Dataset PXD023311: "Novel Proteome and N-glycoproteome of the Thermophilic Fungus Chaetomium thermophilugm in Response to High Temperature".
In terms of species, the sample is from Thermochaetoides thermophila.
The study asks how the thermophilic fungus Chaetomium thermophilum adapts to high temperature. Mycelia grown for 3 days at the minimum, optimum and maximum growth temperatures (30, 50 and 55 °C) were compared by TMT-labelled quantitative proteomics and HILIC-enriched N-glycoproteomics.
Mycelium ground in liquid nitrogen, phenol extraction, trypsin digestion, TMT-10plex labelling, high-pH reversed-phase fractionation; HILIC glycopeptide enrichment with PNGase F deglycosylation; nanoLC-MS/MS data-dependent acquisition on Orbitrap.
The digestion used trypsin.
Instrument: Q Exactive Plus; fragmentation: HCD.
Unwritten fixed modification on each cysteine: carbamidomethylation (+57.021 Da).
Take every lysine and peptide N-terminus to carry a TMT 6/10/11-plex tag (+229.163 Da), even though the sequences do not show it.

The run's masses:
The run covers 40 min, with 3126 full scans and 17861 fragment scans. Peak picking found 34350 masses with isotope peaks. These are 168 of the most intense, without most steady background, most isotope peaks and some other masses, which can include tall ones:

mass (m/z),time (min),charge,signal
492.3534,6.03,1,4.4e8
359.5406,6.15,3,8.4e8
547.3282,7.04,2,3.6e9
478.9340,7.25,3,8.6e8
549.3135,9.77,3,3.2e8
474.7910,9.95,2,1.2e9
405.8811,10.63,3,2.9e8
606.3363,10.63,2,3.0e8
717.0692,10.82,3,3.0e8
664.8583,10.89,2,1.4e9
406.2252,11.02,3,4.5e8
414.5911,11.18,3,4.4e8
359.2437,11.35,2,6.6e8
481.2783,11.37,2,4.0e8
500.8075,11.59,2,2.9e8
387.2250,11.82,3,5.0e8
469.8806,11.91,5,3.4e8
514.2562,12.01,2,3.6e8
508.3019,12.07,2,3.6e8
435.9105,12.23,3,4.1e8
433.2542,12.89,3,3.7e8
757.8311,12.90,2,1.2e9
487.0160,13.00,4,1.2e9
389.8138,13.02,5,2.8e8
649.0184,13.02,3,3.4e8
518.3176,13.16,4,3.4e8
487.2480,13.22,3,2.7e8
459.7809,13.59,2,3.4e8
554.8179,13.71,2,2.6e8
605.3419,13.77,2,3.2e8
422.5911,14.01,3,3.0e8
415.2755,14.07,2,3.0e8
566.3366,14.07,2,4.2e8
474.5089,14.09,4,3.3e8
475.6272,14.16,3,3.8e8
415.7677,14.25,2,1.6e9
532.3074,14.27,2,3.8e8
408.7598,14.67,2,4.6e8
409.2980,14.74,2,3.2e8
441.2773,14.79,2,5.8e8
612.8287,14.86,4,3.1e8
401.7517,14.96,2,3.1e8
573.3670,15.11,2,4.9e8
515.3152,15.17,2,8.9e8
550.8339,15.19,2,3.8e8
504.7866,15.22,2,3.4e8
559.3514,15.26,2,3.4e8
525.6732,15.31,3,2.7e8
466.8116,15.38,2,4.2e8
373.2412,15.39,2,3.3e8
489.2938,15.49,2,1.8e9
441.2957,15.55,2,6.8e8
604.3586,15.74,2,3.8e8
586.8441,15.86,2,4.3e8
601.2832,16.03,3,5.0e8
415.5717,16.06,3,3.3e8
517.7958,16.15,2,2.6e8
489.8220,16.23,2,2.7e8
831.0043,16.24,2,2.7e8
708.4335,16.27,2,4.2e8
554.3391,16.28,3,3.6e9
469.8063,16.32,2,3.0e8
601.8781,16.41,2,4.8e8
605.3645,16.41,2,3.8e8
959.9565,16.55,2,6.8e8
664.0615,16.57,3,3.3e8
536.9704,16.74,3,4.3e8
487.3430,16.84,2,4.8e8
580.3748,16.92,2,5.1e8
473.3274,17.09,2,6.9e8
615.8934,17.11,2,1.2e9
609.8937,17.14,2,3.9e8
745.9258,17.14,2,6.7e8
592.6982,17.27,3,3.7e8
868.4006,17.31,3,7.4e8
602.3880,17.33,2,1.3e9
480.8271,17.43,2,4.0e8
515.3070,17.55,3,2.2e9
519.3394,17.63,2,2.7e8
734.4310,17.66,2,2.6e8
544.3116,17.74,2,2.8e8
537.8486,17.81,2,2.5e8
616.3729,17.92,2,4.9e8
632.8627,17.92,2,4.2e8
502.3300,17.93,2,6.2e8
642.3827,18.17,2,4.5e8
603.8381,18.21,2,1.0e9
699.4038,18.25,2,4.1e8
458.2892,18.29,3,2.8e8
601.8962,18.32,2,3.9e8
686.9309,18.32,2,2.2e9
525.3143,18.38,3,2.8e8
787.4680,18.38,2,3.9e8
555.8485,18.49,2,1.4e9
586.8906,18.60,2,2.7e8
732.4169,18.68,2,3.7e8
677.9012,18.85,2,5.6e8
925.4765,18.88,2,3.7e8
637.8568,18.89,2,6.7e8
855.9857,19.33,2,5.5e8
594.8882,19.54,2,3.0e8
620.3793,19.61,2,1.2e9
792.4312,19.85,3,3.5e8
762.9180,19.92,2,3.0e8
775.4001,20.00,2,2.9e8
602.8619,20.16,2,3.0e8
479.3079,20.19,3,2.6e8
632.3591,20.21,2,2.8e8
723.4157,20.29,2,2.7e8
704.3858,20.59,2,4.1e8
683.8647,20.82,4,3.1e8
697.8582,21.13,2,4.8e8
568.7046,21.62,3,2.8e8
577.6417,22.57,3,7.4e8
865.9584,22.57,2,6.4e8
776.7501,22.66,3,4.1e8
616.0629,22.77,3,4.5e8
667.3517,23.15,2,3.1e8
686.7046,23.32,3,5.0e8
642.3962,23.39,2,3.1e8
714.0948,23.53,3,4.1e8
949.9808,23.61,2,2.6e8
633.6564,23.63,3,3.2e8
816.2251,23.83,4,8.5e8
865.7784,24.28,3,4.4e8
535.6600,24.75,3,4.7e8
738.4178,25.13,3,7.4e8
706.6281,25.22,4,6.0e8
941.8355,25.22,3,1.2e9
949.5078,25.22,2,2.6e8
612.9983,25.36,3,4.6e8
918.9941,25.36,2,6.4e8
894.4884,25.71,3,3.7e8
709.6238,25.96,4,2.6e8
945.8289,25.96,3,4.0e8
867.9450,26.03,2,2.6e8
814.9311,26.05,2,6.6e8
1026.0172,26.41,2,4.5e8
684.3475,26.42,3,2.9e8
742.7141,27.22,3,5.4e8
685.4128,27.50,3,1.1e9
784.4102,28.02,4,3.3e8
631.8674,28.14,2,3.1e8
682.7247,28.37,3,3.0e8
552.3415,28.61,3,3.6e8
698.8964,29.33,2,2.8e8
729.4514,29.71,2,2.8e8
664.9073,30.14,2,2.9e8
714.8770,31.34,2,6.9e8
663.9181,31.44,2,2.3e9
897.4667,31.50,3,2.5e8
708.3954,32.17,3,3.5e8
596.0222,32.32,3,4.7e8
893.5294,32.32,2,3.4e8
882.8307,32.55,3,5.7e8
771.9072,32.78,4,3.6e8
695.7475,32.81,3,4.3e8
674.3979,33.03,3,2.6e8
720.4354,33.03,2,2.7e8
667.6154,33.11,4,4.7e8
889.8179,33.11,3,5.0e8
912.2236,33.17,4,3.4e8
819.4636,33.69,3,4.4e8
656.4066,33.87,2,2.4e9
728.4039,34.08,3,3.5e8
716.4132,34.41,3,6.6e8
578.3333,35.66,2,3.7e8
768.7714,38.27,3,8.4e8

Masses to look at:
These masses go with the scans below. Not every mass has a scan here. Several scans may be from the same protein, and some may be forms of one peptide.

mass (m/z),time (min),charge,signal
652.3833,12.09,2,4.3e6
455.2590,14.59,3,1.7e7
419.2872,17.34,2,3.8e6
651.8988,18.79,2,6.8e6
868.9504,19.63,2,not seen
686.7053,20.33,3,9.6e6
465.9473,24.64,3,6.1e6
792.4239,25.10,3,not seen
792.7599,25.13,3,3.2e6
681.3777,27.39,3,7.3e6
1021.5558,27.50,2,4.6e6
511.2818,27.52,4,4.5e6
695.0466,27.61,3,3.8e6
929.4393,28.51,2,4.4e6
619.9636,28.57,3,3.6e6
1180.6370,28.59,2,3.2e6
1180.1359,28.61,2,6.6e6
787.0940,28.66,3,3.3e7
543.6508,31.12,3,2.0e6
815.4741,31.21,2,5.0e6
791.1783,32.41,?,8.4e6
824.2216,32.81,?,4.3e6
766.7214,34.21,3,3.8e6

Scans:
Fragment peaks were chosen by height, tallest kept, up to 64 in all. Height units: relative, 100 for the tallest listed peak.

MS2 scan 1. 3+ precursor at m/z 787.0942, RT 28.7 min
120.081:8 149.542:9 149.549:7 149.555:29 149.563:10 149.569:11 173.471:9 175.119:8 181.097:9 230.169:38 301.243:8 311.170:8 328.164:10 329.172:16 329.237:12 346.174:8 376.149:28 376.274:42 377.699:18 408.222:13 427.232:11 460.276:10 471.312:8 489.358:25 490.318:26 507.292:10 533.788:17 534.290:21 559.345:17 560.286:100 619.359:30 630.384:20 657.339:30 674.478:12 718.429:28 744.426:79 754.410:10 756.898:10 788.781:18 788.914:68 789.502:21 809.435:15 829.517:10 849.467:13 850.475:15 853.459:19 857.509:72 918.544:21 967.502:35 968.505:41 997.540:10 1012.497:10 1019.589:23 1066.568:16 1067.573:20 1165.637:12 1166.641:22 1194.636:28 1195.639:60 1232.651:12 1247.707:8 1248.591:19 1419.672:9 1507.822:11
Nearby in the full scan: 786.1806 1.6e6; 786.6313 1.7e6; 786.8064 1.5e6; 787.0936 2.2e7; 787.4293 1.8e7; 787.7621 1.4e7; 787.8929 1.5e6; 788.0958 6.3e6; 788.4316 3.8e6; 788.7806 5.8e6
Proposed sequence: SQDPPVNVVPTFMVENK - 99%
Source protein: Actin-related protein 4 (CTHT_0055020, G0SBW4, Chaetomium thermophilum)
Labelled peaks:
560.286,b3
376.274,y1
968.505,b7+i
230.169,intact tag
967.502,b7
657.339,b4
619.359,y3
1194.636,y8
718.429,y4
490.318,y2
1067.573,b8+i
853.459,b6
1066.568,b8
408.222,int PPVN
849.467,y5
1165.637,b9
507.292,int PPVNV
328.164,int PTF-H2O
311.170,int PVN
120.081,immonium F
346.174,int PTF

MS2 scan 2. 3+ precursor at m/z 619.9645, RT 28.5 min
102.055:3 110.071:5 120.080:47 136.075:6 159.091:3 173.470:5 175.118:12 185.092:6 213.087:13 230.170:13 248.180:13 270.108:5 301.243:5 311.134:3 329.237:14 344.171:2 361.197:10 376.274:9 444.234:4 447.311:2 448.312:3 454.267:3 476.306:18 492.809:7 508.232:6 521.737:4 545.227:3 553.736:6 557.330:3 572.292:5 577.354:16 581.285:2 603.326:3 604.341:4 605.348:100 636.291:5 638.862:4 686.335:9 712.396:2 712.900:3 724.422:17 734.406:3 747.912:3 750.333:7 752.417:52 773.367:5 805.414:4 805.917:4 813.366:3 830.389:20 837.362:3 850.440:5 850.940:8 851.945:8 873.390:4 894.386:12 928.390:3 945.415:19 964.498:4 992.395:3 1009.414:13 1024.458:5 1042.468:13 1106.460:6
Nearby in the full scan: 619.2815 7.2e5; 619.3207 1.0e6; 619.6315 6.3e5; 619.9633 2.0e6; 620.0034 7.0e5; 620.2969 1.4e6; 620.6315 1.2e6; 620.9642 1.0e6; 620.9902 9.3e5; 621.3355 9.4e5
Proposed sequence: VFEFPDGSNQM(ox)WR - 99%
Source protein: Actin-related protein 4 (CTHT_0055020, G0SBW4, Chaetomium thermophilum)
Labelled peaks:
605.348,b3
752.417,b4
120.080,immonium F
830.389,y7-CH4SO
945.415,y8-CH4SO
476.306,b2
724.422,a4
577.354,a3
329.237,b1
1009.414,y8
1042.468,y9-CH4SO
213.087,int PD
230.170,intact tag
894.386,y7
175.118,y1
361.197,y2
686.335,y5-CH4SO
750.333,y5
508.232,y3
1106.460,y9
185.092,int PD-CO
553.736,y9(2+)
301.243,a1
636.291,y4
773.367,y6-CH4SO
270.108,int PDG
572.292,y4-CH4SO
964.498,b6
444.234,y3-CH4SO
521.737,y9-CH4SO(2+)
159.091,immonium W
837.362,y6
992.395,y8-NH3
448.312,a2
545.227,y9-NH3(2+)
734.406,b4-H2O
102.055,immonium E
344.171,y2-NH3

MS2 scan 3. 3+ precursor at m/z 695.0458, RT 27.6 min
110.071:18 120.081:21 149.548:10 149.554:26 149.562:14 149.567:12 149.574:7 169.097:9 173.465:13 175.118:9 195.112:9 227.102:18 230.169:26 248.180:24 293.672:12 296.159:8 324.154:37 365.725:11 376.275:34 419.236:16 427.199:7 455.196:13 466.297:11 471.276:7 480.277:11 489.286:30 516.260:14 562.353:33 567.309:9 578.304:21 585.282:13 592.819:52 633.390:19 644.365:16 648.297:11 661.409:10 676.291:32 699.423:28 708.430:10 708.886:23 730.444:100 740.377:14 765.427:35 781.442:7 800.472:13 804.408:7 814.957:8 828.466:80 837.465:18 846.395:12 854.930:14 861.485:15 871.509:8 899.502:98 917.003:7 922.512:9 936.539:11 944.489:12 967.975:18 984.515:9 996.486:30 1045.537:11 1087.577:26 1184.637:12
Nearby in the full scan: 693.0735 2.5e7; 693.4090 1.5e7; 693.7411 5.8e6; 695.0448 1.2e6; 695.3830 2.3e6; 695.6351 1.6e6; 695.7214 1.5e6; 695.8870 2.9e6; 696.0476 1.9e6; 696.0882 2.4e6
Proposed sequence: ATSPLEAPPEMPAWK - 99%
Source protein: Peptidase S54 rhomboid domain-containing protein (CTHT_0060150, G0SEY6, Chaetomium thermophilum)
Labelled peaks:
730.444,y4
899.502,b7
828.466,b6
592.819,y8(2+)
324.154,int PPE
376.275,y1
562.353,y2
489.286,b3
699.423,b5
230.169,intact tag
1087.577,y7
633.390,y3
227.102,int PE
861.485,y5
800.472,a6
455.196,int PPEM
1184.637,y8
365.725,y4(2+)
169.097,int AP
195.112,int PP
871.509,a7
471.276,b3-H2O

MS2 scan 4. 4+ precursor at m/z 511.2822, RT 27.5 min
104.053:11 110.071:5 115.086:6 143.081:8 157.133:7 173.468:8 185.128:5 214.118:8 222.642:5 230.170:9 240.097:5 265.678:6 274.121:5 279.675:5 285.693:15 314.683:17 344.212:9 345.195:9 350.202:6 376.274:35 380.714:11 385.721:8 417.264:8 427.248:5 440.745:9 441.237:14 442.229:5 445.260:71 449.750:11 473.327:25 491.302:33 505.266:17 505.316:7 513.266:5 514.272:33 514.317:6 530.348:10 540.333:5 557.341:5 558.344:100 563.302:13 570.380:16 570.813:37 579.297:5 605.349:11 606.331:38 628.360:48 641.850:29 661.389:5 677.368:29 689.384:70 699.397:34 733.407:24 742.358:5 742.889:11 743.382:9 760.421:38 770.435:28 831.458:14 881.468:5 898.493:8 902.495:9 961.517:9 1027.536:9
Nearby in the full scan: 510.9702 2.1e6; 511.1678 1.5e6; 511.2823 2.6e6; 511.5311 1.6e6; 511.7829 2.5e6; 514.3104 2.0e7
Proposed sequence: NTLMAAALEQAAHDK - 99%
Source protein: NADH-ubiquinone oxidoreductase-like protein (CTHT_0009140, G0S086, Chaetomium thermophilum)
Labelled peaks:
558.344,b3
445.260,b2
689.384,b4
628.360,y3
606.331,y9(2+)
760.421,b5
570.813,y8(2+)
376.274,y1
699.397,y4
491.302,y2
514.272,y7(2+)
641.850,y10(2+)
677.368,y11(2+)
770.435,y5
505.266,y7-H2O(2+)
314.683,y3(2+)
831.458,b6
441.237,y6-NH3(2+)
104.053,immonium M
742.889,y12(2+)
449.750,y6(2+)
530.348,a3
230.170,intact tag
1027.536,y7
440.745,y6-H2O(2+)
902.495,b7
344.212,b1
385.721,y5(2+)
898.493,y6
214.118,int AAA
143.081,int AA
417.264,a2
157.133,int AL-CO
115.086,int AA-CO
350.202,y4(2+)
540.333,b3-H2O
427.248,b2-H2O
185.128,int AL
661.389,a4
110.071,immonium H
881.468,y6-NH3
442.229,int ALEQ
274.121,int MAA
Likely interfering peptide: FADLGIDPPK (3+, m/z 510.97): y2 473.327, b3 563.302, y3 570.380, b5 733.407, b7 961.517

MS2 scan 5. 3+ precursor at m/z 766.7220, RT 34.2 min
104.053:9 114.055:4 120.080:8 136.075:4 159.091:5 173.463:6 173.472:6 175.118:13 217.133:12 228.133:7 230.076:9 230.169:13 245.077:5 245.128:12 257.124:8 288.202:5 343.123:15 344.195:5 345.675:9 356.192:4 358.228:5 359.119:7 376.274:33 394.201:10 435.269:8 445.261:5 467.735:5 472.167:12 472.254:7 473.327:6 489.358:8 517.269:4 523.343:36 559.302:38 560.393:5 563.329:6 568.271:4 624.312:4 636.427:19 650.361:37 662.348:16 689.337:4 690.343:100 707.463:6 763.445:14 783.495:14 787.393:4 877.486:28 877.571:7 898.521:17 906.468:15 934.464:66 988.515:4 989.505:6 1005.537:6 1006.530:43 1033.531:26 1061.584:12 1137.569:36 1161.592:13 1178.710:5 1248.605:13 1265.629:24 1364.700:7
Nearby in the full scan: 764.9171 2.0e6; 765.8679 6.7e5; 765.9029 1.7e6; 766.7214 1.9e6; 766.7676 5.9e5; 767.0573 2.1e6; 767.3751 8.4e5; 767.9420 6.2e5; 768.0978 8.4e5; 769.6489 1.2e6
Proposed sequence: QSNMPFVQMENISQFLR - 99%
Source protein: Calponin-homology (CH) domain-containing protein (CTHT_0023450, G0S4T4, Chaetomium thermophilum)
Labelled peaks:
690.343,b4
934.464,b6
1006.530,y8
559.302,b3
650.361,y5
1137.569,y9
877.486,y7
1033.531,b7
1265.629,y10
662.348,a4
906.468,a6
763.445,y6
1248.605,y10-NH3
1161.592,b8
230.169,intact tag
175.118,y1
245.128,int PF
217.133,int PF-CO
104.053,immonium M
435.269,y3
120.080,immonium F
228.133,int VQ
472.254,int PFVQ
1364.700,y11
563.329,y4
1005.537,a7
989.505,y8-NH3
358.228,b1
344.195,int PFV
445.261,b2
288.202,y2
787.393,b5
624.312,y10-H2O(2+)
988.515,y8-H2O

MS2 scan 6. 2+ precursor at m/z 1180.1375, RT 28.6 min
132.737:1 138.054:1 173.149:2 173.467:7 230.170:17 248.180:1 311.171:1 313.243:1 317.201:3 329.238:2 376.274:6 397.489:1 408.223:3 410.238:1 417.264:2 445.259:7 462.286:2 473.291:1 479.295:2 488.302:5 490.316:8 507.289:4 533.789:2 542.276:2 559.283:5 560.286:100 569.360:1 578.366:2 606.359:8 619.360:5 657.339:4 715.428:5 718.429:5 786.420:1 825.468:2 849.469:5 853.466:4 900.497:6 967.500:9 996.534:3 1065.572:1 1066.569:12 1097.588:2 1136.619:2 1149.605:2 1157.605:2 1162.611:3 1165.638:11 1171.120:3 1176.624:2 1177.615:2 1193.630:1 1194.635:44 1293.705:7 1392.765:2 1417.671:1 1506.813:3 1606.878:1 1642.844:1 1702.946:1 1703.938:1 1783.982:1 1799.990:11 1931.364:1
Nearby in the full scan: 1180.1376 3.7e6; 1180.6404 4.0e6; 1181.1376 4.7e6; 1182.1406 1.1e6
The same neutral mass as scan 1, in a different charge state and at about the same time. Recurring here: scan 1's b8, b9, y1, y2, y3, y4, y5 and y8.
Proposed sequence: SQDPPVNVVPTFMVENK - 99%
Source protein: Actin-related protein 4 (CTHT_0055020, G0SBW4, Chaetomium thermophilum)
Labelled peaks:
560.286,b3
1194.635,y8
230.170,intact tag
1066.569,b8
1799.990,y14
1165.638,b9
967.500,b7
490.316,y2
606.359,int PPVNVV
1293.705,y9
445.259,b2
376.274,y1
900.497,y14(2+)
718.429,y4
619.360,y3
849.469,y5
507.289,int PPVNV
853.466,b6
657.339,b4
1171.120,precursor-H2O(2+)
317.201,b1
1506.813,y11
996.534,y6
408.223,int PPVN
1392.765,y10
825.468,a6
1097.588,y7
1177.615,y8-NH3
542.276,b3-H2O
1176.624,y8-H2O
417.264,a2
1703.938,y13+i
311.171,int PVN
410.238,int PVNV
473.291,y2-NH3
1702.946,y13

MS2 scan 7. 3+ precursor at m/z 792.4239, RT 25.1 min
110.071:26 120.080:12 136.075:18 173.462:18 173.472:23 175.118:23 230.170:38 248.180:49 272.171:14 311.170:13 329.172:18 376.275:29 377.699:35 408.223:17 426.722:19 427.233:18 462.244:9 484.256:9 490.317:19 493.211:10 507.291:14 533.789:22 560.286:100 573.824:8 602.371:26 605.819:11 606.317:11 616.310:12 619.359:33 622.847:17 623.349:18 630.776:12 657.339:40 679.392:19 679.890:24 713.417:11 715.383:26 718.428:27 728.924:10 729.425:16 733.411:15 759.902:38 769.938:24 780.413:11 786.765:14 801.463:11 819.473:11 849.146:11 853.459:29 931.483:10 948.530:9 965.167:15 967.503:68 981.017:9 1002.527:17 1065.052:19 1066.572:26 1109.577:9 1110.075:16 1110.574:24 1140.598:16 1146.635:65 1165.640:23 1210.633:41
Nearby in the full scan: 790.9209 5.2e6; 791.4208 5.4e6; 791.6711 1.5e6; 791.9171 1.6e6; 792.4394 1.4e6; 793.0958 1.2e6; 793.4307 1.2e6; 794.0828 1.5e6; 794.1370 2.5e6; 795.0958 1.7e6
Compared with scan 1, the neutral mass is about 15.99 Da heavier. The peaks in common include that scan's b6, b7, b8, b9, y1, y2, y3 and y4. Shifted by that mass: that scan's y8 to 1210.633.
Proposed sequence: SQDPPVNVVPTFM(ox)VENK - 99%
Source protein: Actin-related protein 4 (CTHT_0055020, G0SBW4, Chaetomium thermophilum)
Labelled peaks:
560.286,b3
967.503,b7
1146.635,y8-CH4SO
1210.633,y8
657.339,b4
230.170,intact tag
619.359,y3
853.459,b6
376.275,y1
718.428,y4
1066.572,b8
1165.640,b9
490.317,y2
408.223,int PPVN
507.291,int PPVNV
311.170,int PVN
120.080,immonium F
606.317,y8(2+)+i
605.819,y8(2+)
801.463,y5-CH4SO
493.211,int PTFM(ox)
948.530,y6-CH4SO
573.824,y8-CH4SO(2+)

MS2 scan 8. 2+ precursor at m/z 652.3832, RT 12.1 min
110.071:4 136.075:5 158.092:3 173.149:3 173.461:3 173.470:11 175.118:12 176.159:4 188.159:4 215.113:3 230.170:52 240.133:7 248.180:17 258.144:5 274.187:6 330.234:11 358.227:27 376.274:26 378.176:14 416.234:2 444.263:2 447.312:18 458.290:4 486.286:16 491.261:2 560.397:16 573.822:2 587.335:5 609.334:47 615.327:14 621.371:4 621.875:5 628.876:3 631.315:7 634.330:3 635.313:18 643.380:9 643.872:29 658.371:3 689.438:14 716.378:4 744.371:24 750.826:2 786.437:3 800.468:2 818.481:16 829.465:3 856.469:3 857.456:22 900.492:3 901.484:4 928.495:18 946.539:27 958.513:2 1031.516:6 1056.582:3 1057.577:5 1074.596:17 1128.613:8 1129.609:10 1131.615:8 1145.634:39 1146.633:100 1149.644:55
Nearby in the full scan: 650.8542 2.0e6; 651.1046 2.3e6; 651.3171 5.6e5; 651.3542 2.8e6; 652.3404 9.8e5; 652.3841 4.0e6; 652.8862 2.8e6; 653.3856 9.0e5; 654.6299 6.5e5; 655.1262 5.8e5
Proposed sequence: QQEELAK - 99%
Source protein: Calponin-homology (CH) domain-containing protein (CTHT_0023450, G0S4T4, Chaetomium thermophilum)
Labelled peaks:
230.170,intact tag
643.872,precursor-NH3(2+)
358.227,b1
946.539,y6
376.274,y1
744.371,b4
857.456,b5
447.312,y2
928.495,b6
818.481,y5
560.397,y3
486.286,b2
689.438,y4
615.327,b3
330.234,a1
643.380,precursor-H2O(2+)
587.335,a3
716.378,a4
458.290,a2
900.492,a6
829.465,a5
800.468,y5-H2O

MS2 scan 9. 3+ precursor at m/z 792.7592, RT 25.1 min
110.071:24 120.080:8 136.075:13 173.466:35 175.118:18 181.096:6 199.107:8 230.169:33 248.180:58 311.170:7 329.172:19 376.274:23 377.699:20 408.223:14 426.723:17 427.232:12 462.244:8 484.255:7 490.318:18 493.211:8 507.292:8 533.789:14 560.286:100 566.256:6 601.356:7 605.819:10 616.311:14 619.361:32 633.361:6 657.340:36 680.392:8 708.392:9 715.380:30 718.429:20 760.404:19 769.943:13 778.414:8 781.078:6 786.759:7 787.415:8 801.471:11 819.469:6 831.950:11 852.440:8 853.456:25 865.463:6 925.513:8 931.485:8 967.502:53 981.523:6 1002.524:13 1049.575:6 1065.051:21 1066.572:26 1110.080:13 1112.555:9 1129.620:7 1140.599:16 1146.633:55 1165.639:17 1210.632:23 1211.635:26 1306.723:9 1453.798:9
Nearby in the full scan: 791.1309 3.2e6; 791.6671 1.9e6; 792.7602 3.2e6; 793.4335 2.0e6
Proposed sequence: SQDPPVNVVPTFM(ox)VENK with an M+1 precursor - 99%
Source protein: Actin-related protein 4 (CTHT_0055020, G0SBW4, Chaetomium thermophilum)
Labelled peaks:
560.286,b3
1146.633,y8-CH4SO
967.502,b7
657.340,b4
230.169,intact tag
619.361,y3
1211.635,y8+i
1066.572,b8
853.456,b6
1210.632,y8
376.274,y1
718.429,y4
490.318,y2
1165.639,b9
408.223,int PPVN
801.471,y5-CH4SO
605.819,y8(2+)
493.211,int PTFM(ox)
507.292,int PPVNV
120.080,immonium F
311.170,int PVN
865.463,y5
1049.575,y7-CH4SO

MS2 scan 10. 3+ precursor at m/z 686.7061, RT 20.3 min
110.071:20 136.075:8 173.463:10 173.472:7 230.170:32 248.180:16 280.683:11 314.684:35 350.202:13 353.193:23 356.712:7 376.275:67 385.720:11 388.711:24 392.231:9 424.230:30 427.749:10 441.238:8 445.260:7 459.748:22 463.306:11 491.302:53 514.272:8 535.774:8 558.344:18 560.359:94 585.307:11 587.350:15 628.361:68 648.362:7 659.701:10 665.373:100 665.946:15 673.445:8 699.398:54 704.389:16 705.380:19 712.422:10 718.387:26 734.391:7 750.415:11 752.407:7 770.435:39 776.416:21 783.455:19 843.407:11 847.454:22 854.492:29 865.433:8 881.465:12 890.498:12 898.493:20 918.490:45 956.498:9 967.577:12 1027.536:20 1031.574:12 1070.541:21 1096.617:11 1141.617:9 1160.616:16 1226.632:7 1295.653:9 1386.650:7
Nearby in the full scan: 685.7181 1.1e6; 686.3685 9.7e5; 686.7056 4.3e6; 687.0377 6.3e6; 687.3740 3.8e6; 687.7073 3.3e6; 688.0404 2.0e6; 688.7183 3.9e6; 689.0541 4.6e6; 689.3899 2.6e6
Compared with scan 4, the neutral mass is about 16.00 Da heavier. The peaks in common include that scan's y3(2+), y4, y4(2+), y5, y5(2+), y6, y7 and y7(2+). Shifted by that mass: scan 4's b4 to 705.380, b5 to 776.416, b6 to 847.454, b7 to 918.490.
Proposed sequence: NTLM(ox)AAALEQAAHDK - 99%
Source protein: NADH-ubiquinone oxidoreductase-like protein (CTHT_0009140, G0S086, Chaetomium thermophilum)
Labelled peaks:
665.373,precursor-CH4SO(3+)
628.361,y3
376.275,y1
699.398,y4
491.302,y2
918.490,b7
770.435,y5
314.684,y3(2+)
230.170,intact tag
854.492,b7-CH4SO
847.454,b6
776.416,b5
110.071,immonium H
898.493,y6
1027.536,y7
705.380,b4
783.455,b6-CH4SO
558.344,b3
1160.616,b9
350.202,y4(2+)
890.498,a7
881.465,y6-NH3
967.577,b8-CH4SO
1031.574,b8
1096.617,b9-CH4SO
385.720,y5(2+)
712.422,b5-CH4SO
514.272,y7(2+)
441.238,y6-NH3(2+)
445.260,b2

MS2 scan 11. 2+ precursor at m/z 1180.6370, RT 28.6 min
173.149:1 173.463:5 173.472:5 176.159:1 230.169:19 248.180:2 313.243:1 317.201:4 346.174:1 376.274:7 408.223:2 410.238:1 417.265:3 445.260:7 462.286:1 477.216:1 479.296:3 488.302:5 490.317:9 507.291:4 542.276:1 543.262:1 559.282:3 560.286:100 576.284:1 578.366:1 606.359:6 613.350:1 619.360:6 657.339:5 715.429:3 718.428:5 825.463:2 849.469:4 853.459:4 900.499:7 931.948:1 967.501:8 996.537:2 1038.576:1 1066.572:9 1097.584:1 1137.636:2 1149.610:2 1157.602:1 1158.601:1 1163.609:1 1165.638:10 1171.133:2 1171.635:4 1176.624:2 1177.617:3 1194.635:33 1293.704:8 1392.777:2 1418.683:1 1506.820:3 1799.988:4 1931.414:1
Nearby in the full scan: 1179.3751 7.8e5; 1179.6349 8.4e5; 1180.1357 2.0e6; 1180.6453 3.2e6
Proposed sequence: SQDPPVNVVPTFMVENK with an M+1 precursor - 99%
Source protein: Actin-related protein 4 (CTHT_0055020, G0SBW4, Chaetomium thermophilum)
Labelled peaks:
560.286,b3
1194.635,y8
230.169,intact tag
1165.638,b9
1066.572,b8
490.317,y2
967.501,b7
1293.704,y9
445.260,b2
900.499,y14(2+)
376.274,y1
606.359,int PPVNVV
619.360,y3
718.428,y4
657.339,b4
507.291,int PPVNV
1799.988,y14
317.201,b1
849.469,y5
853.459,b6
1171.635,precursor-NH3(2+)
1177.617,y8-NH3
1506.820,y11
417.265,a2
996.537,y6
1176.624,y8-H2O
1392.777,y10
1137.636,a9
408.223,int PPVN
1171.133,precursor-H2O(2+)
825.463,a6
477.216,int PTFM
410.238,int PVNV
542.276,b3-H2O
1038.576,a8
1097.584,y7
576.284,int PTFMV
543.262,b3-NH3
346.174,int PTF

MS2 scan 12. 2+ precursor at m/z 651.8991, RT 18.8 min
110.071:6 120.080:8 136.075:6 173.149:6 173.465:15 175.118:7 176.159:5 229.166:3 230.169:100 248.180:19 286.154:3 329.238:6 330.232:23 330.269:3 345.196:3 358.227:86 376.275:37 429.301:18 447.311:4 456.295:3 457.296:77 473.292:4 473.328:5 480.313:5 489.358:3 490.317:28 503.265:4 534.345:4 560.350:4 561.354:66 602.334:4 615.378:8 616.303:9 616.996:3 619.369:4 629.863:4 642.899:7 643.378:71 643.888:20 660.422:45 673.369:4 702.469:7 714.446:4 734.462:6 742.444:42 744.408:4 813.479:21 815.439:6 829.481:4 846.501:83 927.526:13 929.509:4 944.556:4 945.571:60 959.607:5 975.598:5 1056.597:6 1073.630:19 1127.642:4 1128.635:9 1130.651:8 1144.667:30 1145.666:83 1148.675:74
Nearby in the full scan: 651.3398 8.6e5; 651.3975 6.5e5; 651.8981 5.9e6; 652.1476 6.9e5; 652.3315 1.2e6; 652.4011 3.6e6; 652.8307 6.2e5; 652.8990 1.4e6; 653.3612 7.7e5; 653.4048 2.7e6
Proposed sequence: QVWVANK - 99%
Source protein: Uncharacterized protein (CTHT_0054990, G0SBW1, Chaetomium thermophilum)
Labelled peaks:
230.169,intact tag
358.227,b1
846.501,y5
457.296,b2
643.378,b3
561.354,y3
945.571,y6
660.422,y4
742.444,b4
376.275,y1
490.317,y2
330.232,a1
813.479,b5
429.301,a2
927.526,b6
615.378,a3
642.899,precursor-H2O(2+)
829.481,y5-NH3
473.292,y6(2+)
714.446,a4
286.154,int VW
Likely interfering peptide: DSAVAAALK (2+, m/z 652.40): y2 489.358, b3 503.265, b4 602.334, b5 673.369, y5 702.469, b6 744.408, b7 815.439, y8 959.607

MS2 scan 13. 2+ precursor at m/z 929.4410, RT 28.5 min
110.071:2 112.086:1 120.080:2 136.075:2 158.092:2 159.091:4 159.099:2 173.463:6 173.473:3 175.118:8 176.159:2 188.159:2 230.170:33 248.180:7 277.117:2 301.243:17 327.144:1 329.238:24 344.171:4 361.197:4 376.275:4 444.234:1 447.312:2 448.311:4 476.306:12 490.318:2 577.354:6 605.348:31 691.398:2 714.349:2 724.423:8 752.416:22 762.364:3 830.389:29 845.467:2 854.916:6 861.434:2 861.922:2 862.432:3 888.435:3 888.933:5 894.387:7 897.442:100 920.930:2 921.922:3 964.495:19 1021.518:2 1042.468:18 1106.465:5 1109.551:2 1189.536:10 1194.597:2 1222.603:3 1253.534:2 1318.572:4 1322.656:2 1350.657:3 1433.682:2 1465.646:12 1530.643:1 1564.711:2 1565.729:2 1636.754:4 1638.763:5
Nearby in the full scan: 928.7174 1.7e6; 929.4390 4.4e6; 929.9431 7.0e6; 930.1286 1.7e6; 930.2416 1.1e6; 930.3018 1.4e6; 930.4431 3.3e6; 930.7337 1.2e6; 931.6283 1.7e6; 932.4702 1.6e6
The same neutral mass as scan 2, at another charge and at about the same time. Shared peaks include that scan's b2, b3, b4, b6, y1, y2, y7 and y9.
Proposed sequence: VFEFPDGSNQM(ox)WR - 99%
Source protein: Actin-related protein 4 (CTHT_0055020, G0SBW4, Chaetomium thermophilum)
Labelled peaks:
897.442,precursor-CH4SO(2+)
230.170,intact tag
605.348,b3
830.389,y7-CH4SO
329.238,b1
752.416,b4
964.495,b6
1042.468,y9-CH4SO
301.243,a1
1465.646,y12-CH4SO
476.306,b2
1189.536,y10-CH4SO
724.423,a4
175.118,y1
894.387,y7
577.354,a3
1106.465,y9
159.091,immonium W
361.197,y2
1318.572,y11-CH4SO
344.171,y2-NH3
448.311,a2
1350.657,b10
1222.603,b9
120.080,immonium F
920.930,precursor-NH3(2+)
1253.534,y10
1322.656,a10
158.092,y1-NH3
1433.682,b11-CH4SO
1021.518,b7
1194.597,a9
444.234,y3-CH4SO
112.086,immonium R-NH3

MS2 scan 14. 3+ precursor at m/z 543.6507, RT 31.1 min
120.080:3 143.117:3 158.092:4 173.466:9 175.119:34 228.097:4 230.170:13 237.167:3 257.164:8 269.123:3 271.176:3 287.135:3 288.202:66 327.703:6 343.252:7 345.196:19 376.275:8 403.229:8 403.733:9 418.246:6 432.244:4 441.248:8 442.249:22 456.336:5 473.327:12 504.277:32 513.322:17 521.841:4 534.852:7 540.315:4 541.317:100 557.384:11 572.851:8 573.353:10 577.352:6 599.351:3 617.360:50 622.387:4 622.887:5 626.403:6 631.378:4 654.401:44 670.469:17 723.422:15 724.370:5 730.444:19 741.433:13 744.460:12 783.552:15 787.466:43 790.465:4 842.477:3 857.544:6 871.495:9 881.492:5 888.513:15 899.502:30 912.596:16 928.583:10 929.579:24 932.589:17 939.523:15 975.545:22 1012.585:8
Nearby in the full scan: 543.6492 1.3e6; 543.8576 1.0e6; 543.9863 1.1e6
Proposed sequence: DPVLSTGLLTDLR - 99%
Source protein: AMP-dependent synthetase/ligase domain-containing protein (CTHT_0028540, G0S7R4, Chaetomium thermophilum)
Labelled peaks:
541.317,b3
288.202,y2
617.360,y5
654.401,b4
787.466,y7
175.119,y1
504.277,y4
899.502,b7
975.545,y9
442.249,b2
730.444,y6
345.196,b1
513.322,a3
723.422,b5-H2O
888.513,y8
230.170,intact tag
741.433,b5
871.495,y8-NH3
403.229,y3
1012.585,b8
626.403,a4
881.492,b7-H2O
158.092,y1-NH3
271.176,y2-NH3
842.477,b6
599.351,y5-H2O
Likely interfering peptide: LLTILER (2+, m/z 543.86): b2 456.336, b3 557.384, y5 631.378, b4 670.469, y6 744.460, b5 783.552, b6 912.596

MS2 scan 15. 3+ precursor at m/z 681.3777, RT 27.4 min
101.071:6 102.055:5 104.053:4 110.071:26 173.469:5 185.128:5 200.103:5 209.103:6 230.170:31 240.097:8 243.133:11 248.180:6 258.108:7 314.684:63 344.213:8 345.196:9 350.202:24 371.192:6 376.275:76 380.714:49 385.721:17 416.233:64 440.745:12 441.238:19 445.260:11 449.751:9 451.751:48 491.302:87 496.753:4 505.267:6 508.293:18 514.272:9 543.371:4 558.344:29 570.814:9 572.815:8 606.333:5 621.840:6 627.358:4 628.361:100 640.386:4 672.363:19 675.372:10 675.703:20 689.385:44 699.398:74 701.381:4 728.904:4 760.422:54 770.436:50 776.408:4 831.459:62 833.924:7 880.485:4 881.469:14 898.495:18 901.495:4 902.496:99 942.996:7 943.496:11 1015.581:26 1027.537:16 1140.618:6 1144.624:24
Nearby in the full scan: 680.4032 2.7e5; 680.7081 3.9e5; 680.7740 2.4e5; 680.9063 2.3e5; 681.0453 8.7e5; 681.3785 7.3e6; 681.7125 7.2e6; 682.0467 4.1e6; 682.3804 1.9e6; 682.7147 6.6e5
The same neutral mass as scan 4, at another charge and at about the same time. Recurring here: scan 4's y5, y5(2+), y6, y6(2+), y7, y7(2+), y8(2+) and y9(2+).
Proposed sequence: NTLMAAALEQAAHDK - 90%
Source protein: NADH-ubiquinone oxidoreductase-like protein (CTHT_0009140, G0S086, Chaetomium thermophilum)
Labelled peaks:
628.361,y3
902.496,b7
491.302,y2
376.275,y1
699.398,y4
314.684,y3(2+)
831.459,b6
760.422,b5
770.436,y5
689.385,b4
230.170,intact tag
558.344,b3
110.071,immonium H
1015.581,b8
350.202,y4(2+)
1144.624,b9
675.703,precursor-NH3(3+)
672.363,b4-NH3
441.238,y6-NH3(2+)
898.495,y6
385.721,y5(2+)
1027.537,y7
881.469,y6-NH3
440.745,y6-H2O(2+)
445.260,b2
243.133,int LE
675.372,precursor-H2O(3+)
570.814,y8(2+)
514.272,y7(2+)
449.751,y6(2+)
344.213,b1
240.097,int EQ-H2O
833.924,b14(2+)
258.108,int EQ
101.071,immonium Q
1140.618,y8
209.103,int AH
505.267,y7-H2O(2+)
371.192,int LEQ
185.128,int AL
200.103,int QA
102.055,immonium E
606.333,y9(2+)
880.485,y6-H2O
104.053,immonium M
776.408,b13(2+)

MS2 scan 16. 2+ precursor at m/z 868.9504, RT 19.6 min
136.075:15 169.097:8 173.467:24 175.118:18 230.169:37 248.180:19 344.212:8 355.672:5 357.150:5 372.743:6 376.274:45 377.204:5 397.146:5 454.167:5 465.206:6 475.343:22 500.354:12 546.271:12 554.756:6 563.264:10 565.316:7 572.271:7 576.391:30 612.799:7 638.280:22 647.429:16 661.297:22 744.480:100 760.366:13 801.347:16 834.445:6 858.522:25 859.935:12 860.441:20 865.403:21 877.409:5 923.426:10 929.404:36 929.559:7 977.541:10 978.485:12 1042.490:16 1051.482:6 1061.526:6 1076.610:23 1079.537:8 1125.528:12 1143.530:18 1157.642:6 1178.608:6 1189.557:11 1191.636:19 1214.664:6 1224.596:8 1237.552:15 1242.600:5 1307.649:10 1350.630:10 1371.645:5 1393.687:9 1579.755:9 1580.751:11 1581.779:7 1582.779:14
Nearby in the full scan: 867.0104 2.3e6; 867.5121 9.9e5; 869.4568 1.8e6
Proposed sequence: NSDDVYQGEIIVR - 99%
Source protein: AMP-dependent synthetase/ligase domain-containing protein (CTHT_0028540, G0S7R4, Chaetomium thermophilum)
Labelled peaks:
230.169,intact tag
1076.610,y9
661.297,b4
860.441,precursor-NH3(2+)
1191.636,y10
175.118,y1
1237.552,b9
136.075,immonium Y
760.366,b5
546.271,b3
500.354,y4
977.541,y8
923.426,b6
1350.630,b10
1393.687,y12
344.212,b1
1051.482,b7

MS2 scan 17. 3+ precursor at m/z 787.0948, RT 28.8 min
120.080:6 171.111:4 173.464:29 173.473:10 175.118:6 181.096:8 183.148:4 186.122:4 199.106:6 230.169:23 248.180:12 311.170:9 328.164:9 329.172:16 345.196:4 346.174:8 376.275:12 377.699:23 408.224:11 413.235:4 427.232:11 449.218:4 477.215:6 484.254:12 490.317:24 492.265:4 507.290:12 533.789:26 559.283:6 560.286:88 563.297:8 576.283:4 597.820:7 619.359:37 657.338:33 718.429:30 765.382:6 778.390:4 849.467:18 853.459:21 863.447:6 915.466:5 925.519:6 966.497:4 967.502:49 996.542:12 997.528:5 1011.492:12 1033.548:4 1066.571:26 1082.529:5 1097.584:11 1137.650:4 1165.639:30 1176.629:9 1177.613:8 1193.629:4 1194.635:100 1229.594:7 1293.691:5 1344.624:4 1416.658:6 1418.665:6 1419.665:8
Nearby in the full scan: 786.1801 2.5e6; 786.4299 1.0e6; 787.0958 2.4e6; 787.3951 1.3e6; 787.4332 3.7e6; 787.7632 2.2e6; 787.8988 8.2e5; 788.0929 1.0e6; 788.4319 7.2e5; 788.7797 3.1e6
Same precursor as scan 1 and at about the same time. Recurring here: scan 1's b8, b9, y1, y2, y3, y4, y5 and y8.
Proposed sequence: SQDPPVNVVPTFMVENK - 99%
Source protein: Actin-related protein 4 (CTHT_0055020, G0SBW4, Chaetomium thermophilum)
Labelled peaks:
1194.635,y8
560.286,b3
967.502,b7
619.359,y3
657.338,b4
1165.639,b9
718.429,y4
1066.571,b8
490.317,y2
230.169,intact tag
853.459,b6
849.467,y5
996.542,y6
507.290,int PPVNV
376.275,y1
408.224,int PPVN
1097.584,y7
311.170,int PVN
328.164,int PTF-H2O
1176.629,y8-H2O
181.096,int PT-H2O
346.174,int PTF
1177.613,y8-NH3
597.820,y8(2+)
120.080,immonium F
199.106,int PT
477.215,int PTFM
1137.650,a9
576.283,int PTFMV
171.111,int PT-CO

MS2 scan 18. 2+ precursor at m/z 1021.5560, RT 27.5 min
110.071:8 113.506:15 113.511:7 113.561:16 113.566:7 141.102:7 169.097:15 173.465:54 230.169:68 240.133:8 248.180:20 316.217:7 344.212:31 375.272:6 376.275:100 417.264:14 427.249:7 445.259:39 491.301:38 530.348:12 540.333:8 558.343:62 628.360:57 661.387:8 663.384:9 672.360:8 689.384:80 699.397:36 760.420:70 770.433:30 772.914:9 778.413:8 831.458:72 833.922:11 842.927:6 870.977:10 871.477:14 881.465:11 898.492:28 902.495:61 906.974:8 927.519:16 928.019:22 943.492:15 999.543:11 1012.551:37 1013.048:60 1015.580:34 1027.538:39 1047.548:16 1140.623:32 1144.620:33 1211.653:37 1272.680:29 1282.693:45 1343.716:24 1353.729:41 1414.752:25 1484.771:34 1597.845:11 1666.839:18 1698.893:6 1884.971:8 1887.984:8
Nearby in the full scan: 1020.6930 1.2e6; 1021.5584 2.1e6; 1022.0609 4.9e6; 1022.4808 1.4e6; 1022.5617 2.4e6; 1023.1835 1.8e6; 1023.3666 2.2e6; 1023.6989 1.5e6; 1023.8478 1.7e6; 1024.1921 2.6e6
The same neutral mass as scan 4, at another charge and at about the same time. Recurring here: scan 4's b7, y1, y2, y3, y4, y5, y6 and y7.
Proposed sequence: NTLMAAALEQAAHDK - 99%
Source protein: NADH-ubiquinone oxidoreductase-like protein (CTHT_0009140, G0S086, Chaetomium thermophilum)
Labelled peaks:
376.275,y1
689.384,b4
831.458,b6
760.420,b5
230.169,intact tag
558.343,b3
902.495,b7
1013.048,precursor-NH3(2+)
628.360,y3
1282.693,y10
1353.729,y11
445.259,b2
1027.538,y7
491.301,y2
1012.551,precursor-H2O(2+)
1211.653,y9
699.397,y4
1015.580,b8
1484.771,y12
1144.620,b9
1140.623,y8
344.212,b1
770.433,y5
1272.680,b10
898.492,y6
1414.752,b12
1343.716,b11
1666.839,b14
417.264,a2
530.348,a3
881.465,y6-NH3
833.922,b14(2+)
1597.845,y13
110.071,immonium H
672.360,b4-NH3
661.387,a4
540.333,b3-H2O
316.217,a1
427.249,b2-H2O
1698.893,y14

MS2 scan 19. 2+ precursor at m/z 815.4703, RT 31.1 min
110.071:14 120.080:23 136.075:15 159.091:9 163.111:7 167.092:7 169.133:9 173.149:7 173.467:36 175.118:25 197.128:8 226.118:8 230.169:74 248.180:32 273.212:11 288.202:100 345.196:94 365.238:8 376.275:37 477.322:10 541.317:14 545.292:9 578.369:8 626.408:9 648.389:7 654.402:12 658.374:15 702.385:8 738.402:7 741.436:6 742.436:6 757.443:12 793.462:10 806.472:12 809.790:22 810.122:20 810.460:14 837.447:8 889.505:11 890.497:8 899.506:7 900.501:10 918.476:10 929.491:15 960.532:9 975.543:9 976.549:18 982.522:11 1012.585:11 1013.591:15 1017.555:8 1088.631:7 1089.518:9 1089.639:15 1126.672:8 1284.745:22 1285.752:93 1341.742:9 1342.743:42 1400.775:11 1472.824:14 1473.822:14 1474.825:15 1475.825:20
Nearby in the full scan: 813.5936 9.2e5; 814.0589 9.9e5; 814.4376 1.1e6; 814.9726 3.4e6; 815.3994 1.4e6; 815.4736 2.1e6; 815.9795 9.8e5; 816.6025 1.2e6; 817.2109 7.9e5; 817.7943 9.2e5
Proposed sequence: DPVLSTGLLTDLR with an M+1 precursor - 99%
Source protein: AMP-dependent synthetase/ligase domain-containing protein (CTHT_0028540, G0S7R4, Chaetomium thermophilum)
Labelled peaks:
288.202,y2
345.196,b1
1285.752,y12+i
230.169,intact tag
1342.743,b11+i
175.118,y1
1284.745,y12
976.549,y9+i
1089.639,y10+i
1013.591,b8+i
541.317,b3
654.402,b4
1012.585,b8
1341.742,b11
975.543,y9
626.408,a4
1088.631,y10
899.506,b7
742.436,b5+i
741.436,b5

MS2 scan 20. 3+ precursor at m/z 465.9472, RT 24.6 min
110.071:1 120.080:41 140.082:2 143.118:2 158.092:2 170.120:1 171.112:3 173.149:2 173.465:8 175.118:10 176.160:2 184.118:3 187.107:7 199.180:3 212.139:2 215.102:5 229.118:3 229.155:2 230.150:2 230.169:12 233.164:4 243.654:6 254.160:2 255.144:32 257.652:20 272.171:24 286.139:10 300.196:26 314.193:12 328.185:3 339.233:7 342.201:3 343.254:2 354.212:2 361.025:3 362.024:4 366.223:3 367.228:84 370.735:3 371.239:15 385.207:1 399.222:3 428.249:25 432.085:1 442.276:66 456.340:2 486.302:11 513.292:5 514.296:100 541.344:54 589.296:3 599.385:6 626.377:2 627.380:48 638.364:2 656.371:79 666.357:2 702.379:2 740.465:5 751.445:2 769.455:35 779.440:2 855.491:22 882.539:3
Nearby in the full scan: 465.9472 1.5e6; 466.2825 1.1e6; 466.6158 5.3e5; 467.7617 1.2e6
Proposed sequence: HFLLDVAVPR - 99%
Source protein: Peptidase S54 rhomboid domain-containing protein (CTHT_0060150, G0SEY6, Chaetomium thermophilum)
Labelled peaks:
514.296,b2
367.228,b1
656.371,y6
442.276,y4
541.344,y5
627.380,b3
120.080,immonium F
769.455,y7
255.144,y2-NH3
428.249,b5(2+)
272.171,y2
855.491,b5
257.652,b2(2+)
371.239,y3
314.193,b3(2+)
230.169,intact tag
486.302,a2
175.118,y1
286.139,int DVA
339.233,a1
187.107,int DV-CO
599.385,a3
215.102,int DV
740.465,b4
399.222,int LDVA
229.118,int LD
882.539,y8
184.118,b1(2+)
171.112,int VA
370.735,b4(2+)
328.185,int LDV
342.201,int LLD
354.212,y3-NH3
143.118,int VA-CO
158.092,y1-NH3
751.445,y7-H2O
254.160,y2-H2O
638.364,y6-H2O
385.207,int DVAV
110.071,immonium H

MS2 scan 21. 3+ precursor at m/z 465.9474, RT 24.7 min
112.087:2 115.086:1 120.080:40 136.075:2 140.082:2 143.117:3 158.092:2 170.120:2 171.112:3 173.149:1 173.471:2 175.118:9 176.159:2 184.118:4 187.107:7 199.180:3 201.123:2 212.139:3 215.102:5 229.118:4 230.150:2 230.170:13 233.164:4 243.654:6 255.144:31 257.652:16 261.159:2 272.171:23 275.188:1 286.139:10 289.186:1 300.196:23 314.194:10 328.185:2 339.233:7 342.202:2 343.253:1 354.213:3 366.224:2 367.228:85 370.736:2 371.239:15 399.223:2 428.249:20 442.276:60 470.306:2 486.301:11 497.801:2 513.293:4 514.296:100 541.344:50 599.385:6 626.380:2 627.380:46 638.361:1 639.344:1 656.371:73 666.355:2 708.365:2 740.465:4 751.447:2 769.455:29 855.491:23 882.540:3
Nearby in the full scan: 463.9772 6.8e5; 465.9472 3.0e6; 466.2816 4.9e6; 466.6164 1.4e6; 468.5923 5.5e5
The same precursor as scan 20 and at about the same time. The peaks in common include that scan's y1, y2, y3, y4, y5, y6, y7 and y8.
Proposed sequence: HFLLDVAVPR - 99%
Source protein: Peptidase S54 rhomboid domain-containing protein (CTHT_0060150, G0SEY6, Chaetomium thermophilum)
Labelled peaks:
514.296,b2
367.228,b1
656.371,y6
442.276,y4
541.344,y5
627.380,b3
120.080,immonium F
255.144,y2-NH3
769.455,y7
272.171,y2
855.491,b5
428.249,b5(2+)
257.652,b2(2+)
371.239,y3
230.170,intact tag
486.301,a2
314.194,b3(2+)
286.139,int DVA
175.118,y1
339.233,a1
187.107,int DV-CO
599.385,a3
215.102,int DV
184.118,b1(2+)
740.465,b4
233.164,int FL-CO
229.118,int LD
171.112,int VA
882.540,y8
143.117,int VA-CO
354.213,y3-NH3
399.223,int LDVA
370.736,b4(2+)
328.185,int LDV
158.092,y1-NH3
342.202,int LLD
261.159,int FL
751.447,y7-H2O
201.123,int LD-CO
112.087,immonium R-NH3
639.344,y6-NH3
638.361,y6-H2O

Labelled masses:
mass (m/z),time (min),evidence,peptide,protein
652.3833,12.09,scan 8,QQEELAK,Calponin-homology (CH) domain-containing protein (G0S4T4)
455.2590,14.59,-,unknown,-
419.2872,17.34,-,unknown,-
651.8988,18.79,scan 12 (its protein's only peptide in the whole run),QVWVANK,Uncharacterized protein (G0SBW1) (rests on one peptide)
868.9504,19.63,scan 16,NSDDVYQGEIIVR,AMP-dependent synthetase/ligase domain-containing protein (G0S7R4)
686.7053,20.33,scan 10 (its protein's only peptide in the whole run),NTLM(ox)AAALEQAAHDK,NADH-ubiquinone oxidoreductase-like protein (G0S086) (rests on one peptide)
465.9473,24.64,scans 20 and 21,HFLLDVAVPR,Peptidase S54 rhomboid domain-containing protein (G0SEY6)
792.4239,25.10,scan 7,SQDPPVNVVPTFM(ox)VENK,Actin-related protein 4 (G0SBW4)
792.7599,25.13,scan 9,SQDPPVNVVPTFM(ox)VENK with an M+1 precursor,Actin-related protein 4 (G0SBW4)
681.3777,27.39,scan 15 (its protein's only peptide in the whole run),NTLMAAALEQAAHDK,NADH-ubiquinone oxidoreductase-like protein (G0S086) (rests on one peptide)
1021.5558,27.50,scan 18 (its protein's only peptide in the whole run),NTLMAAALEQAAHDK,NADH-ubiquinone oxidoreductase-like protein (G0S086) (rests on one peptide)
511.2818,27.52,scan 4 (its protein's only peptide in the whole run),NTLMAAALEQAAHDK,NADH-ubiquinone oxidoreductase-like protein (G0S086) (rests on one peptide)
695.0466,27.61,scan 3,ATSPLEAPPEMPAWK,Peptidase S54 rhomboid domain-containing protein (G0SEY6)
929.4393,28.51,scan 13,VFEFPDGSNQM(ox)WR,Actin-related protein 4 (G0SBW4)
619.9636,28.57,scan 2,VFEFPDGSNQM(ox)WR,Actin-related protein 4 (G0SBW4)
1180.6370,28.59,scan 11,SQDPPVNVVPTFMVENK with an M+1 precursor,Actin-related protein 4 (G0SBW4)
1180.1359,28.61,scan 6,SQDPPVNVVPTFMVENK,Actin-related protein 4 (G0SBW4)
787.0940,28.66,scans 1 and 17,SQDPPVNVVPTFMVENK,Actin-related protein 4 (G0SBW4)
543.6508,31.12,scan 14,DPVLSTGLLTDLR,AMP-dependent synthetase/ligase domain-containing protein (G0S7R4)
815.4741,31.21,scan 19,DPVLSTGLLTDLR with an M+1 precursor,AMP-dependent synthetase/ligase domain-containing protein (G0S7R4)
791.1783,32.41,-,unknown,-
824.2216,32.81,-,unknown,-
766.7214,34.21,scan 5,QSNMPFVQMENISQFLR,Calponin-homology (CH) domain-containing protein (G0S4T4)

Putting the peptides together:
- Scans 1, 2, 6, 7, 9, 11, 13 and 17: 2 peptides of Actin-related protein 4 (CTHT_0055020, G0SBW4, Chaetomium thermophilum). These scans cover residues 238-254 and 320-332 of its 468 residues.
- Scans 3, 20 and 21: 2 peptides of Peptidase S54 rhomboid domain-containing protein (CTHT_0060150, G0SEY6, Chaetomium thermophilum). These scans cover residues 320-334 and 403-412 of its 590 residues.
- Scans 5 and 8: 2 peptides of Calponin-homology (CH) domain-containing protein (CTHT_0023450, G0S4T4, Chaetomium thermophilum). These scans cover residues 71-87 and 470-476 of its 700 residues.
- Scans 14, 16 and 19: 2 peptides of AMP-dependent synthetase/ligase domain-containing protein (CTHT_0028540, G0S7R4, Chaetomium thermophilum). These scans cover residues 451-463 and 524-536 of its 574 residues.